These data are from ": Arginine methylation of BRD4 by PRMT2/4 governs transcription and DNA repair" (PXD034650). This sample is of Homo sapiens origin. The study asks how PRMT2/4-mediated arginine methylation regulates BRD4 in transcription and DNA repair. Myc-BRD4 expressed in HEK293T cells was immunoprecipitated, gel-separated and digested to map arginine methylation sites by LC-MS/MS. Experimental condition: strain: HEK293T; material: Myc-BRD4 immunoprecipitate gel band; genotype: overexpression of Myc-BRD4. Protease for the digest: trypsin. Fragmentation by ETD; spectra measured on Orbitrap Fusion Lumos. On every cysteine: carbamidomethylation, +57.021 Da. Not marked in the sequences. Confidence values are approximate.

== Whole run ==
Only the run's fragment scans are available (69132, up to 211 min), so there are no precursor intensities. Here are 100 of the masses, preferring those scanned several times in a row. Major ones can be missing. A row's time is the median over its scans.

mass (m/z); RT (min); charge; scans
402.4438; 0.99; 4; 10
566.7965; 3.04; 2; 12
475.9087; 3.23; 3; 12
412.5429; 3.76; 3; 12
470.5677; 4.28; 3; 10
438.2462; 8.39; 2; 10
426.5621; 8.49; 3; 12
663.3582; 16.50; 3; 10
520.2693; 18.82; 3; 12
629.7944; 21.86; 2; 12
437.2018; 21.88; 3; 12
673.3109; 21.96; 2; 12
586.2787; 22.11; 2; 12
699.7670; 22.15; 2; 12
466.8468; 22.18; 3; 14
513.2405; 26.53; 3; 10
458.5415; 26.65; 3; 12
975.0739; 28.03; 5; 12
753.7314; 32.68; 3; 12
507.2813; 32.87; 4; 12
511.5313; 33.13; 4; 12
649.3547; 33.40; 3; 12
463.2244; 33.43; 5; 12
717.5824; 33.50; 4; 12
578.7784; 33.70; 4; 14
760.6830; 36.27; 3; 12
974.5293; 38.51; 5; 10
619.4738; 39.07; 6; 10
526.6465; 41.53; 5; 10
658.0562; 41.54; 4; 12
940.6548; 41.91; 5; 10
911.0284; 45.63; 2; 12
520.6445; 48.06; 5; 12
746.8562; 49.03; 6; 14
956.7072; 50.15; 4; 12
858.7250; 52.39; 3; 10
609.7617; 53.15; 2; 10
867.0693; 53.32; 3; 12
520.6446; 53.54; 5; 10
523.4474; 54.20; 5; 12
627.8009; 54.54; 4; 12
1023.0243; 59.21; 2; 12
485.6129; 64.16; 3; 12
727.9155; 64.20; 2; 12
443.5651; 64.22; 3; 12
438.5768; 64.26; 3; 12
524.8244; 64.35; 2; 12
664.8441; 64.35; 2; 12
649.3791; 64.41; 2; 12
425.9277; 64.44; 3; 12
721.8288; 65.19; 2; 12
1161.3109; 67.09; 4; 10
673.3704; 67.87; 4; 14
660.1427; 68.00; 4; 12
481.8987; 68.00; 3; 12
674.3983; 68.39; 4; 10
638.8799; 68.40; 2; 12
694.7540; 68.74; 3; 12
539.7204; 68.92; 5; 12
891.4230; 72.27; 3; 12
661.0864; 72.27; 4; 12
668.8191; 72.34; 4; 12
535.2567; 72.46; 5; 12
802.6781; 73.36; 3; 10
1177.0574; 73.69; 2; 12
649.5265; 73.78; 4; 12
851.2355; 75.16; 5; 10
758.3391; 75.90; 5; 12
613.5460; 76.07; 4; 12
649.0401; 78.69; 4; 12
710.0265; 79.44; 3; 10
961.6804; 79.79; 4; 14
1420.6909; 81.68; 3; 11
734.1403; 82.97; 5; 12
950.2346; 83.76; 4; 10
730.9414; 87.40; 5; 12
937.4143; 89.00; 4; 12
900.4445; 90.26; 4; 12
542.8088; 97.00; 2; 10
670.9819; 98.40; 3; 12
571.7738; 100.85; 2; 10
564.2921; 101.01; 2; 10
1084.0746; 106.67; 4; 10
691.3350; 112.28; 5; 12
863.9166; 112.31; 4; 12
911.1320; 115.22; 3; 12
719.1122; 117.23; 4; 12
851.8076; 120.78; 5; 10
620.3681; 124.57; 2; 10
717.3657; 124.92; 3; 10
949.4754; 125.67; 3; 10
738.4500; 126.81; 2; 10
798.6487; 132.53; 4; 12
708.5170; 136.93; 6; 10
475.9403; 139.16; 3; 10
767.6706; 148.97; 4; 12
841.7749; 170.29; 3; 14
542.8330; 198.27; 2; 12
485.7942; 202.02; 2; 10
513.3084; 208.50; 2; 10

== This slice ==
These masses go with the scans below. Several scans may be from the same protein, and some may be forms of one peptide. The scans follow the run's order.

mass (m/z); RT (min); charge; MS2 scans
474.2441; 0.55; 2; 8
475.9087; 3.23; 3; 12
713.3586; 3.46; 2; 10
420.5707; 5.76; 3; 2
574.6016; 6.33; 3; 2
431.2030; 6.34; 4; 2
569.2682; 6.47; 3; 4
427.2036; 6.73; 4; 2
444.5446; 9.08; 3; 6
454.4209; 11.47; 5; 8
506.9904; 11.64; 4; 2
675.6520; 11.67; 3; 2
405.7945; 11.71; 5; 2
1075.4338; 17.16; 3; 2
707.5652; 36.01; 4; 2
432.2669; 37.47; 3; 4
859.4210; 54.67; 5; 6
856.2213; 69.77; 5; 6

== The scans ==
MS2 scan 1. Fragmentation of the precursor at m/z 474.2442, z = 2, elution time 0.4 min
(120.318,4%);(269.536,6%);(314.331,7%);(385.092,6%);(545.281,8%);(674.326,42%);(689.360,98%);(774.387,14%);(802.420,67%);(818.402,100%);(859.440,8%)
Candidates:
  EKEEREK (secure)
From: Bromodomain-containing protein 4 (BRD4, O60885) (or a close relative)
Assigned peaks: z4 = 545.28, z5 = 674.33, c5 = 689.36, z6 = 802.42, c6 = 818.40

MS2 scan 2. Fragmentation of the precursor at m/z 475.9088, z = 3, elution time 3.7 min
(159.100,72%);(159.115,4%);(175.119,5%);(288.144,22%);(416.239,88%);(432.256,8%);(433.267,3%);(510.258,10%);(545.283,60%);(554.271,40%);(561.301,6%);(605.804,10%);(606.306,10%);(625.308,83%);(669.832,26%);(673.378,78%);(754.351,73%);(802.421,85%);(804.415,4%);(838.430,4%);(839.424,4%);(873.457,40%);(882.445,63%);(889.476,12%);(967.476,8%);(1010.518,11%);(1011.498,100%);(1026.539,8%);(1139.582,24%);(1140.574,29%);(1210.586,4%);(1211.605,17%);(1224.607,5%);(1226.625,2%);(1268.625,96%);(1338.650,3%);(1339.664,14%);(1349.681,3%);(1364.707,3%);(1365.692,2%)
Candidates:
  AQAEHAEKEKER (secure)
From: Bromodomain-containing protein 4 (BRD4, O60885)
Assigned peaks: z1 = 159.10, y1 = 175.12, z2 = 288.14, z3 = 416.24, y3 = 432.26, z4 = 545.28, c5 = 554.27, y4 = 561.30, z10 2+ = 605.80, z10 2+ M+1 = 606.31, c6 = 625.31, z11 2+ = 669.83, z5 = 673.38, c7 = 754.35, z6 = 802.42, z7 = 873.46, c8 = 882.45, y7 = 889.48, z8 = 1010.52, c9 = 1011.50, y8 = 1026.54, c10 = 1139.58, z9+H = 1140.57, z10+H = 1211.61, c11 = 1268.63, z11 = 1338.65, z11+H = 1339.66

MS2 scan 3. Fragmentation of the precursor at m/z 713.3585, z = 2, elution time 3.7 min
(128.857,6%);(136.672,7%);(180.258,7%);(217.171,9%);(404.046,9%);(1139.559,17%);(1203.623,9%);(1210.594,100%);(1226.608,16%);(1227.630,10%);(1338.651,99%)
Candidates:
  AQAEHAEKEKER (probable)
From: Bromodomain-containing protein 4 (BRD4, O60885)
Assigned peaks: c10 = 1139.56, z10 = 1210.59, y10 = 1226.61, z11 = 1338.65

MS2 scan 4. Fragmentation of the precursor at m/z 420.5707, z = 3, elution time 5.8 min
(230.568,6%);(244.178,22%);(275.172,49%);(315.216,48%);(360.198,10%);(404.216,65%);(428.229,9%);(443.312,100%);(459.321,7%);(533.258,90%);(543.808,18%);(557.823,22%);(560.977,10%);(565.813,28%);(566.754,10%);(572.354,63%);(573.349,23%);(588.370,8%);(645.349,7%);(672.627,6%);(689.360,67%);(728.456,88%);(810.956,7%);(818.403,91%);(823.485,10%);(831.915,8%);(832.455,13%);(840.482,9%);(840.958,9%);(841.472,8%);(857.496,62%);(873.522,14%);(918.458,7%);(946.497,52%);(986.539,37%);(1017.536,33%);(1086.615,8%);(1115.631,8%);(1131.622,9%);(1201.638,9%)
Relative to scan 1, this peptide measures about 312.22 Da heavier. The peaks in common include scan 1's c5 and c6. Moved by the same mass: that scan's z4 to 857.50 (z7 here), z5 to 986.54 (z8 here).
Candidates:
  EKEEREKALK (secure)
From: Bromodomain-containing protein 4 (BRD4, O60885)
Assigned peaks: z2 = 244.18, c2 = 275.17, z3 = 315.22, c3 = 404.22, z4 = 443.31, c4 = 533.26, z9 2+ = 557.82, c9 2+ = 565.81, z5 = 572.35, y5 = 588.37, c5 = 689.36, z6 = 728.46, c6 = 818.40, z7 = 857.50, y7 = 873.52, c7 = 946.50, z8 = 986.54, c8 = 1017.54

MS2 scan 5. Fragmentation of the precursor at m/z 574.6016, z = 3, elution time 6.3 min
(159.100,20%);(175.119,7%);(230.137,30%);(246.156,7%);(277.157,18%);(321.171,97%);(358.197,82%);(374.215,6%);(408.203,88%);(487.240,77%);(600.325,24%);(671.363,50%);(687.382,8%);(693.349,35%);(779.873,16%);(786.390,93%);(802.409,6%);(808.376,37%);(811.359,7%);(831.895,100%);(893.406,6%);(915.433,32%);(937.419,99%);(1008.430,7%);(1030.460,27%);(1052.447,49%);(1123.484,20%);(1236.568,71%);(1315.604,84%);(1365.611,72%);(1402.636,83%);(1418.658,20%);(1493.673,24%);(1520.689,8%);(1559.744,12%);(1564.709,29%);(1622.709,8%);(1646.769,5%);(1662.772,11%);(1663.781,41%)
Candidates:
  M(+15.99)RSREDEDALEQAR (secure)
From: Bromodomain-containing protein 4 (BRD4, O60885)
Assigned peaks: z1 = 159.10, y1 = 175.12, z2 = 230.14, y2 = 246.16, c2 = 321.17, z3 = 358.20, y3 = 374.22, c3 = 408.20, z4 = 487.24, z5 = 600.33, z6 = 671.36, y6 = 687.38, c5 = 693.35, z13 2+ = 779.87, z7 = 786.39, y7 = 802.41, c6 = 808.38, z8 = 915.43, c7 = 937.42, z9 = 1030.46, c8 = 1052.45, c9 = 1123.48, c10 = 1236.57, z11 = 1315.60, c11 = 1365.61, z12 = 1402.64, y12 = 1418.66, c12 = 1493.67, z13+H = 1559.74, c13 = 1564.71

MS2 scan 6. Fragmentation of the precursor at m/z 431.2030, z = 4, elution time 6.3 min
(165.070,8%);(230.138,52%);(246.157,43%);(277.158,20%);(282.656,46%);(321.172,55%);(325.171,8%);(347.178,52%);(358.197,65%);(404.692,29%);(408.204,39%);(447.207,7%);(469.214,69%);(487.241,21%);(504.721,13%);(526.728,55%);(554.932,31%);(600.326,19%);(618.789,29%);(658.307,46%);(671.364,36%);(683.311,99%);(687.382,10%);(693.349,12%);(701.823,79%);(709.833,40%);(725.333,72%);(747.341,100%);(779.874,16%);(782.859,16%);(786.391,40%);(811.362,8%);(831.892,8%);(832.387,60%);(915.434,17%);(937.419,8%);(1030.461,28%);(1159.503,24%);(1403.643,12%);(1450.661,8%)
Same neutral mass as scan 5, in a different charge state and at about the same time. Shared peaks include that scan's z3, z4, z5, z6, z7, z8, z9 and z13 2+.
Candidates:
  M(+15.99)RSREDEDALEQAR (secure)
From: Bromodomain-containing protein 4 (BRD4, O60885)
Assigned peaks: c1 = 165.07, z2 = 230.14, y2 = 246.16, c4 2+ = 282.66, c2 = 321.17, c5 2+ = 347.18, z3 = 358.20, c6 2+ = 404.69, c3 = 408.20, c7 2+ = 469.21, z4 = 487.24, c8 2+ = 526.73, z5 = 600.33, c10 2+ = 618.79, z11 2+ = 658.31, z6 = 671.36, c11 2+ = 683.31, y6 = 687.38, c5 = 693.35, z12 2+ = 701.82, c12 2+ = 747.34, z13 2+ = 779.87, c13 2+ = 782.86, z7 = 786.39, z8 = 915.43, c7 = 937.42, z9 = 1030.46, z10 = 1159.50, z12+H = 1403.64

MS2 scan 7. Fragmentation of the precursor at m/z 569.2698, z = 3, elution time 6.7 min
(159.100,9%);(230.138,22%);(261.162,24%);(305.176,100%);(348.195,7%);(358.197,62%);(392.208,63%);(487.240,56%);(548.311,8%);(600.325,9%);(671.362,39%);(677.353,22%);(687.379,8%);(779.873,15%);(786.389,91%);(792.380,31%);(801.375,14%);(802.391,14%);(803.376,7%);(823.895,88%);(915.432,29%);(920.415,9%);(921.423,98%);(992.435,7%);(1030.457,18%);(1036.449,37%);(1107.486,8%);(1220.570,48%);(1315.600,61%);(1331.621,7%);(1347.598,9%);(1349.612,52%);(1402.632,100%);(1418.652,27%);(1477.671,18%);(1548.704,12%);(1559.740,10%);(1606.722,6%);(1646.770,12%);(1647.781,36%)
Relative to scan 6, the neutral mass is about 16.00 Da lighter. The peaks in common include that scan's z3, z4, z5, z6, z7, z8, z9 and z13 2+. Moved by the same mass: that scan's c2 to 305.18, c3 to 392.21, c5 to 677.35, c7 to 921.42.
Candidates:
  MRSREDEDALEQAR (secure)
From: Bromodomain-containing protein 4 (BRD4, O60885)
Assigned peaks: z1 = 159.10, z2 = 230.14, c2 = 305.18, z3 = 358.20, c3 = 392.21, z4 = 487.24, c4 = 548.31, z5 = 600.33, z6 = 671.36, c5 = 677.35, y6 = 687.38, z13 2+ = 779.87, z7 = 786.39, c6 = 792.38, z8 = 915.43, c7-H = 920.42, c7 = 921.42, z9 = 1030.46, c8 = 1036.45, c9 = 1107.49, c10 = 1220.57, z11 = 1315.60, y11 = 1331.62, c11 = 1349.61, z12 = 1402.63, y12 = 1418.65, c12 = 1477.67, c13 = 1548.70, z13+H = 1559.74

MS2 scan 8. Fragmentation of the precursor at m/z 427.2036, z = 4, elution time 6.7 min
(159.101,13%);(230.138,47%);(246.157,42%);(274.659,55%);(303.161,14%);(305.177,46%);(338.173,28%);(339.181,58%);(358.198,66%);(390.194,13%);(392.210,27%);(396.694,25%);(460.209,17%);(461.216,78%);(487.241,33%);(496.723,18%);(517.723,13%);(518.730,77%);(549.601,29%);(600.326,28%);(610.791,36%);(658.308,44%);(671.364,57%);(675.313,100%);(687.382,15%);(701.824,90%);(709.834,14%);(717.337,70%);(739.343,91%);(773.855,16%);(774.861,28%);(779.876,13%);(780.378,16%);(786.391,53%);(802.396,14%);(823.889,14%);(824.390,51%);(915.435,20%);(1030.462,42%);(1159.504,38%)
The same neutral mass as scan 7, in a different charge state and at about the same time. Shared peaks include that scan's z3, z4, z5, z6, z7, z8, z9 and z13 2+.
Candidates:
  MRSREDEDALEQAR (secure)
From: Bromodomain-containing protein 4 (BRD4, O60885)
Assigned peaks: z1 = 159.10, z2 = 230.14, y2 = 246.16, c4 2+ = 274.66, c2 = 305.18, c5 2+ = 339.18, z3 = 358.20, c3 = 392.21, c6 2+ = 396.69, c7 2+ = 461.22, z4 = 487.24, c8 2+ = 518.73, z5 = 600.33, c10 2+ = 610.79, z11 2+ = 658.31, z6 = 671.36, c11 2+ = 675.31, y6 = 687.38, z12 2+ = 701.82, c12 2+ = 739.34, c13 2+ = 774.86, z13 2+ = 779.88, z13 2+ M+1 = 780.38, z7 = 786.39, z8 = 915.44, z9 = 1030.46, z10 = 1159.50

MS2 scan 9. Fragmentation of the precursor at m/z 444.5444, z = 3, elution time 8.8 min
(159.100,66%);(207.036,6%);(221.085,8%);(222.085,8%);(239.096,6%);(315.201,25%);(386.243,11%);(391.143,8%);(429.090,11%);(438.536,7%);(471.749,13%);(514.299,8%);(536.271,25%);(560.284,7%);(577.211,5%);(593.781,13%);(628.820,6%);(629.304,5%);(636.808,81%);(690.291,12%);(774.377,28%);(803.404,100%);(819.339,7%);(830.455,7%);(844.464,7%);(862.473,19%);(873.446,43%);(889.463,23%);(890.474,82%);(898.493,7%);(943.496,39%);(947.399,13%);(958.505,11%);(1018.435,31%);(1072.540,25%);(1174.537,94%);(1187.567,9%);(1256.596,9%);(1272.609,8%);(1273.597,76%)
Candidates:
  EDEDALEQARR (secure)
From: Bromodomain-containing protein 4 (BRD4, O60885)
Assigned peaks: z1 = 159.10, z2 = 315.20, z3 = 386.24, c3 = 391.14, z8 2+ = 471.75, z4 = 514.30, z9 2+ = 536.27, c5 = 577.21, z10 2+ = 593.78, c6 = 690.29, c7 = 819.34, z8+H = 943.50, c8 = 947.40, y8 = 958.51, c9 = 1018.44, z9+H = 1072.54, c10 = 1174.54, z10+H = 1187.57

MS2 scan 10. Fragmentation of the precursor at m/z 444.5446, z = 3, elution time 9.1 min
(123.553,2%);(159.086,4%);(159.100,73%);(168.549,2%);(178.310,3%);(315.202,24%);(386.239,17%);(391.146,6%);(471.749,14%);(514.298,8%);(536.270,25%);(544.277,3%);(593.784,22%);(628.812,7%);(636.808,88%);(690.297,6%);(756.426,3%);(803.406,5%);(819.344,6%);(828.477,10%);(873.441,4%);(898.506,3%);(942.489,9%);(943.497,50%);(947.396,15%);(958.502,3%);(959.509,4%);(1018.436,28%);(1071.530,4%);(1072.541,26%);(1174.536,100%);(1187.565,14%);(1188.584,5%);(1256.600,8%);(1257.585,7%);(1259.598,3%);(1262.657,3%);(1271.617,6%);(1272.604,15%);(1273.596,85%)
Same precursor as scan 9 and at about the same time. Shared peaks include that scan's c10, z1, z2, z3, z4, z8 2+, z9 2+ and z10 2+.
Candidates:
  EDEDALEQARR (secure)
From: Bromodomain-containing protein 4 (BRD4, O60885)
Assigned peaks: z1 = 159.10, z2 = 315.20, z3 = 386.24, c3 = 391.15, z8 2+ = 471.75, z4 = 514.30, z9 2+ = 536.27, z10 2+ = 593.78, c6 = 690.30, z6 = 756.43, c7 = 819.34, z8 = 942.49, z8+H = 943.50, c8 = 947.40, y8 = 958.50, y8 M+1 = 959.51, c9 = 1018.44, z9 = 1071.53, z9+H = 1072.54, c10 = 1174.54, z10+H = 1187.57

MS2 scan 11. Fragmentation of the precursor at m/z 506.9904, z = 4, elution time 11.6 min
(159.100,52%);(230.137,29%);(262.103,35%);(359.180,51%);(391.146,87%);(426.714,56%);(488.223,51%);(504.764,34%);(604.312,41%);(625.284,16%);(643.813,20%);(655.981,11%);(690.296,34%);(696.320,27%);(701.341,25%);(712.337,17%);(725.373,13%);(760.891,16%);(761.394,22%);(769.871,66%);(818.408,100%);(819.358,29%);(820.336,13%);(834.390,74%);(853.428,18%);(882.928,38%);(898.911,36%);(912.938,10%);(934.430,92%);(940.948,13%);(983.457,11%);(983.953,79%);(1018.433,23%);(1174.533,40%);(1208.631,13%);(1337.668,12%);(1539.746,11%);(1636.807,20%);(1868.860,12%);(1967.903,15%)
Relative to scan 10, this peptide measures about 693.32 Da heavier. Recurring here: that scan's c3, c6, c9, c10 and z1. Shifted by that mass, divided by the ion's charge: that scan's z8 2+ to 818.41 (z14 2+ here), z9 2+ to 882.93 (z15 2+ here).
Candidates:
  EDEDALEQARRAHEEAR (secure)
From: Bromodomain-containing protein 4 (BRD4, O60885)
Assigned peaks: z1 = 159.10, z2 = 230.14, c2 = 262.10, z3 = 359.18, c3 = 391.15, z7 2+ = 426.71, z4 = 488.22, z8 2+ = 504.76, z10 2+ = 604.31, z5 = 625.28, c6 = 690.30, z6 = 696.32, c12 2+ = 701.34, y6 = 712.34, z12 2+ = 725.37, z13 2+ = 760.89, z13 2+ M+1 = 761.39, c13 2+ = 769.87, z14 2+ = 818.41, c14 2+ = 834.39, z7+H = 853.43, z15 2+ = 882.93, c15 2+ = 898.91, c16 2+ = 934.43, c9 = 1018.43, c10 = 1174.53, z10+H = 1208.63, z11+H = 1337.67, z14+H = 1636.81

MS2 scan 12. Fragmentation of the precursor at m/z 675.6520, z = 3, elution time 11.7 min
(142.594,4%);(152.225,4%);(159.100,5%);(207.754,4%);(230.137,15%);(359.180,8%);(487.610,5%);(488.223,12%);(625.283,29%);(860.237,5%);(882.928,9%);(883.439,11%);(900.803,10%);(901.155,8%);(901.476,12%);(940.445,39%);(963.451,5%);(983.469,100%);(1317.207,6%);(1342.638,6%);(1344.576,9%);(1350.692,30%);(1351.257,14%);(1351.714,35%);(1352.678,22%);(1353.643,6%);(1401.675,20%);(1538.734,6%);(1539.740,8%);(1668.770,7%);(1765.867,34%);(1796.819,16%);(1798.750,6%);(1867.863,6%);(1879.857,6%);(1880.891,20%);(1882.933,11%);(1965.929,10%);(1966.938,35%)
The same neutral mass as scan 11, in a different charge state and at about the same time. The peaks in common include that scan's z1, z2, z3, z4, z5 and z15 2+.
Candidates:
  EDEDALEQARRAHEEAR (probable)
From: Bromodomain-containing protein 4 (BRD4, O60885)
Assigned peaks: z1 = 159.10, z2 = 230.14, z3 = 359.18, z4 = 488.22, z5 = 625.28, z15 2+ = 882.93, z16 2+ = 940.45, y11 = 1352.68, c12 = 1401.68, c13 = 1538.73, c13 M+1 = 1539.74, z15+H = 1765.87, c15 = 1796.82, c16 = 1867.86, z16+H = 1880.89

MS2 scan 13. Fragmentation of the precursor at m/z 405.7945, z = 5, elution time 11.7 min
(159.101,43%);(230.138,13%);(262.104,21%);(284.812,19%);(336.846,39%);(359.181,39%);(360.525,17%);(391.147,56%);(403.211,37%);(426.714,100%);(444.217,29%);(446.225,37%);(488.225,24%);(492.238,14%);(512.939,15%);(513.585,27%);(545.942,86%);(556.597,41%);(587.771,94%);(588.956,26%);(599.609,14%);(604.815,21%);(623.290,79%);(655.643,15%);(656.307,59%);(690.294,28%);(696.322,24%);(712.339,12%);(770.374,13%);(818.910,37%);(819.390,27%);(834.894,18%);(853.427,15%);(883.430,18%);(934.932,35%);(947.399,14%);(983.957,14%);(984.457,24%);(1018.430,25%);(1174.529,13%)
The same neutral mass as scan 12, at another charge and at about the same time. The peaks in common include that scan's z1, z2, z3 and z4.
Candidates:
  EDEDALEQARRAHEEAR (secure)
From: Bromodomain-containing protein 4 (BRD4, O60885)
Assigned peaks: z1 = 159.10, z2 = 230.14, c2 = 262.10, z7 3+ = 284.81, z8 3+ = 336.85, z3 = 359.18, z9 3+ = 360.53, c3 = 391.15, z10 3+ = 403.21, z7 2+ = 426.71, c11 3+ = 444.22, z11 3+ = 446.23, z4 = 488.23, c13 3+ = 513.59, z14 3+ = 545.94, c14 3+ = 556.60, c10 2+ = 587.77, z15 3+ = 588.96, c15 3+ = 599.61, c16 3+ = 623.29, c6 = 690.29, z6 = 696.32, y6 = 712.34, z7+H = 853.43, c8 = 947.40, c9 = 1018.43, c10 = 1174.53

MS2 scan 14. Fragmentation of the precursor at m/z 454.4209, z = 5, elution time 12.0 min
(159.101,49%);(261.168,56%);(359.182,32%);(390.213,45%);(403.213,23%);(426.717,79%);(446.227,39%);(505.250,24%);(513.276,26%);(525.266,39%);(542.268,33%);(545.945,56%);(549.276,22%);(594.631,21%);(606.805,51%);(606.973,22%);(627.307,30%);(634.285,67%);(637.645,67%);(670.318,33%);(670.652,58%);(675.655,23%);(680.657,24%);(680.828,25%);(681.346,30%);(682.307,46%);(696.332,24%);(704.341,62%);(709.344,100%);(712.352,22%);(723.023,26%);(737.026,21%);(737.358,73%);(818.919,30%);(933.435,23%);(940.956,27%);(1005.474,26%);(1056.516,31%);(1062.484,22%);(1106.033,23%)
Against scan 13, this peptide measures about 243.13 Da heavier. The peaks in common include scan 13's z1, z3, z6, z7 2+, z10 3+, z11 3+ and z14 3+. Moved by the same mass, divided by the ion's charge: that scan's c3 to 634.29 (c5 here), c6 to 933.44 (c8 here), c10 2+ to 709.34 (c12 2+ here), c11 3+ to 525.27 (c13 3+ here), c13 3+ to 594.63 (c15 3+ here).
Candidates:
  SREDEDALEQARRAHEEAR (secure)
From: Bromodomain-containing protein 4 (BRD4, O60885)
Assigned peaks: z1 = 159.10, c2 = 261.17, z3 = 359.18, c3 = 390.21, z10 3+ = 403.21, z7 2+ = 426.72, z11 3+ = 446.23, c13 3+ = 525.27, z14 3+ = 545.95, c15 3+ = 594.63, z16 3+ = 627.31, c5 = 634.29, c16 3+ = 637.65, z17 3+ = 670.32, z17 3+ M+1 = 670.65, c17 3+ = 680.66, z6 = 696.33, c18 3+ = 704.34, c12 2+ = 709.34, c8 = 933.44, c9 = 1062.48

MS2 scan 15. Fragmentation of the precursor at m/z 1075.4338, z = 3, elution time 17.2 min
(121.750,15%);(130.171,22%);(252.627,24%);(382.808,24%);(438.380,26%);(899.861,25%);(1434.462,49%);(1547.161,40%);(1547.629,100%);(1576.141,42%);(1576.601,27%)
Candidates: unassigned

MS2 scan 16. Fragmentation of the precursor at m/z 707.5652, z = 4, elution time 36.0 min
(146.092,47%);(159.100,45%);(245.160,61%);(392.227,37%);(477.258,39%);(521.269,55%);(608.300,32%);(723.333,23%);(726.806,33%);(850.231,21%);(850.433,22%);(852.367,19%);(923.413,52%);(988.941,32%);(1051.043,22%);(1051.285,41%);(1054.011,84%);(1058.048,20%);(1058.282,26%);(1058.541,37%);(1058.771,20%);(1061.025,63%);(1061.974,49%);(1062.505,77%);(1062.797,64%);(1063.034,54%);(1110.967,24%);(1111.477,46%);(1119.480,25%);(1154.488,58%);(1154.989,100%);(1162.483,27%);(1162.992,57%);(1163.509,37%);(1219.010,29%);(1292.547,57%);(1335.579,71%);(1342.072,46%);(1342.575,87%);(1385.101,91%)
Candidates:
  QVFESDEAPDGNSYQDDQDDLKRR (probable)
From: Dedicator of cytokinesis protein 7 (DOCK7, Q96N67)
Assigned peaks: c1 = 146.09, z1 = 159.10, c2 = 245.16, c3 = 392.23, c4 = 521.27, c5 = 608.30, c6 = 723.33, c7 = 852.37, c8 = 923.41, z17 2+ = 988.94, z19 2+ = 1110.97, z19 2+ M+1 = 1111.48, z20 2+ = 1154.49, z20 2+ M+1 = 1154.99, z21 2+ = 1219.01, z22 2+ = 1292.55, c23 2+ = 1335.58, z23 2+ = 1342.07, z23 2+ M+1 = 1342.58

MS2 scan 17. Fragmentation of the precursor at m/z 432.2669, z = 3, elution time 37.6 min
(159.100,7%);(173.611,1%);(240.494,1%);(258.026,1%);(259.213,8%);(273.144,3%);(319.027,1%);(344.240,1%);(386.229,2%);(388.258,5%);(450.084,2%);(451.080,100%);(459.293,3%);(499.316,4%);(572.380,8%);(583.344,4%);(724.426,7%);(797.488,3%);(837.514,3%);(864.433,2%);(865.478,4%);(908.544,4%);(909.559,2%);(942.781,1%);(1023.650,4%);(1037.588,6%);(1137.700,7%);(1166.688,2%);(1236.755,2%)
Candidates:
  LKEALQPLINR (secure)
From: Dedicator of cytokinesis protein 7 (DOCK7, Q96N67)
Assigned peaks: z1 = 159.10, c2 = 259.21, z2 = 273.14, z3 = 386.23, c3 = 388.26, c4 = 459.29, z4 = 499.32, c5 = 572.38, z10 2+ = 583.34, z6 = 724.43, c7 = 797.49, z7 = 837.51, z8 = 908.54, z8+H = 909.56, c9 = 1023.65, z9 = 1037.59, c10 = 1137.70, z10+H = 1166.69

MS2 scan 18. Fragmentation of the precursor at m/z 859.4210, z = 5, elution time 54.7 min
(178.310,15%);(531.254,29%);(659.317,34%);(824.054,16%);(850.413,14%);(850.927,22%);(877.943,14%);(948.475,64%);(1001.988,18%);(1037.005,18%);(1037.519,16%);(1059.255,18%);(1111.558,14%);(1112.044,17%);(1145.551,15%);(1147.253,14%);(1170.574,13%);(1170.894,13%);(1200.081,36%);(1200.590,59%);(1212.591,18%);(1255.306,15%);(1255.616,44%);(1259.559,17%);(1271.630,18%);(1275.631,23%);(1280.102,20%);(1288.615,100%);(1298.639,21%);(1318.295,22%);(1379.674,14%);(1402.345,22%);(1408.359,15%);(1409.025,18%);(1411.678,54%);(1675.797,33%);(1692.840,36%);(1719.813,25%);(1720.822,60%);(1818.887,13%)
Candidates:
  QEQQQQQQQQAAAVAAAATPQAQSSQPQSM(+15.99)LDQQRELAR (uncertain)
From: Bromodomain-containing protein 4 (BRD4, O60885), if the peptide is right
Assigned peaks: c4 = 531.25, c5 = 659.32, z22 3+ = 824.05, z14 2+ = 850.41, z18 2+ = 1037.01, z21 2+ = 1200.08, z21 2+ M+1 = 1200.59, z34 3+ = 1212.59, z35 3+ = 1255.31

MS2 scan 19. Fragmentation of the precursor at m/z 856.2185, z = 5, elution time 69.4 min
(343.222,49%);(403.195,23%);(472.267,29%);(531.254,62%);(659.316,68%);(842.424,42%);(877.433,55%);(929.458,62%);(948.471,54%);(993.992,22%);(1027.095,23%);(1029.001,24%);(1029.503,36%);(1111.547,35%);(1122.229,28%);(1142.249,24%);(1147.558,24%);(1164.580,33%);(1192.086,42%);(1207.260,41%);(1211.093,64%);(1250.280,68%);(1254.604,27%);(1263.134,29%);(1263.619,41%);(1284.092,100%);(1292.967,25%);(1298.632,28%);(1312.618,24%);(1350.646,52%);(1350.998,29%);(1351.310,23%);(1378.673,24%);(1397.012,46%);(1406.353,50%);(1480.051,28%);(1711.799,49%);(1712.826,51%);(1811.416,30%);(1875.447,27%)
Candidates:
  QEQQQQQQQQAAAVAAAATPQAQSSQPQSMLDQQRELAR (probable)
From: Bromodomain-containing protein 4 (BRD4, O60885)
Assigned peaks: z3 = 343.22, c3 = 403.20, z4 = 472.27, c4 = 531.25, c5 = 659.32, z14 2+ = 842.42, z16 2+ = 929.46, z18 2+ = 1029.00, z18 2+ M+1 = 1029.50, z33 3+ = 1164.58, z21 2+ = 1192.09, z34 3+ = 1207.26, z23 2+ = 1263.13, z24 2+ = 1298.63

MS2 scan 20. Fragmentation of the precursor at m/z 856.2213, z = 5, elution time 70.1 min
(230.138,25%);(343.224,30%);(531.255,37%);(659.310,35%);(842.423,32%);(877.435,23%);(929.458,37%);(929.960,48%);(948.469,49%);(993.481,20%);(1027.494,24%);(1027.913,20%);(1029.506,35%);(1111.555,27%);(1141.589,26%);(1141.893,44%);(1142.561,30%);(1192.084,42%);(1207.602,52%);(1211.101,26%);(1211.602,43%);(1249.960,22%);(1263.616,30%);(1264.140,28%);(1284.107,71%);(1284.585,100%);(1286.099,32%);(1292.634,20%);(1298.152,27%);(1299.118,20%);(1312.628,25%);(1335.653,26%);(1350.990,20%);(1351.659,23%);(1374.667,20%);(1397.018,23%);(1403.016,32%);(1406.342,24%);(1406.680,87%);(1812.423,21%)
The same precursor as scan 19. Recurring here: scan 19's c4, c5, z3, z14 2+, z16 2+ and z21 2+.
Candidates:
  QEQQQQQQQQAAAVAAAATPQAQSSQPQSMLDQQRELAR (uncertain)
From: Bromodomain-containing protein 4 (BRD4, O60885), if the peptide is right
Assigned peaks: z2 = 230.14, z3 = 343.22, c4 = 531.26, c5 = 659.31, z14 2+ = 842.42, z16 2+ = 929.46, z16 2+ M+1 = 929.96, z17 2+ = 993.48, z21 2+ = 1192.08, z35 3+ = 1249.96, z36 3+ = 1292.63

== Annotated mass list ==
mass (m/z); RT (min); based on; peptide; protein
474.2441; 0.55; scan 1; EKEEREK; BRD4 (or a close relative)
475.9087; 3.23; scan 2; AQAEHAEKEKER; BRD4
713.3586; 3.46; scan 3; AQAEHAEKEKER; BRD4
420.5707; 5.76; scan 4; EKEEREKALK; BRD4
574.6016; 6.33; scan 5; M(+15.99)RSREDEDALEQAR; BRD4
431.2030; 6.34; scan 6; M(+15.99)RSREDEDALEQAR; BRD4
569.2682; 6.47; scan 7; MRSREDEDALEQAR; BRD4
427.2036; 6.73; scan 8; MRSREDEDALEQAR; BRD4
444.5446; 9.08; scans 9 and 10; EDEDALEQARR; BRD4
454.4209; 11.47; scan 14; SREDEDALEQARRAHEEAR; BRD4
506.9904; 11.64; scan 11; EDEDALEQARRAHEEAR; BRD4
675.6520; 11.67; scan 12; EDEDALEQARRAHEEAR; BRD4
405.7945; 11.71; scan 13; EDEDALEQARRAHEEAR; BRD4
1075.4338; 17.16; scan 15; not assigned; -
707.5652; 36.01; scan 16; QVFESDEAPDGNSYQDDQDDLKRR; DOCK7
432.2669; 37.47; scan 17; LKEALQPLINR; DOCK7
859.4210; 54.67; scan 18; QEQQQQQQQQAAAVAAAATPQAQSSQPQSM(+15.99)LDQQRELAR (uncertain); BRD4, if the peptide is right
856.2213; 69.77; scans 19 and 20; QEQQQQQQQQAAAVAAAATPQAQSSQPQSMLDQQRELAR; BRD4

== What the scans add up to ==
- Scans 1, 2, 3, 4, 5, 6, 7, 8, 9, 10, 11, 12, 13, 14 and 19: 8 peptides of Bromodomain-containing protein 4 (BRD4, O60885). These scans cover residues 1233-1254, 1260-1280 and 1291-1329 of its 1362 residues. 1 of the peptides could also come from a close relative. Scans 18 and 20 may belong here too.
- Scans 16 and 17: 2 peptides of Dedicator of cytokinesis protein 7 (DOCK7, Q96N67). These scans cover residues 156-179 and 2101-2111 of its 2140 residues.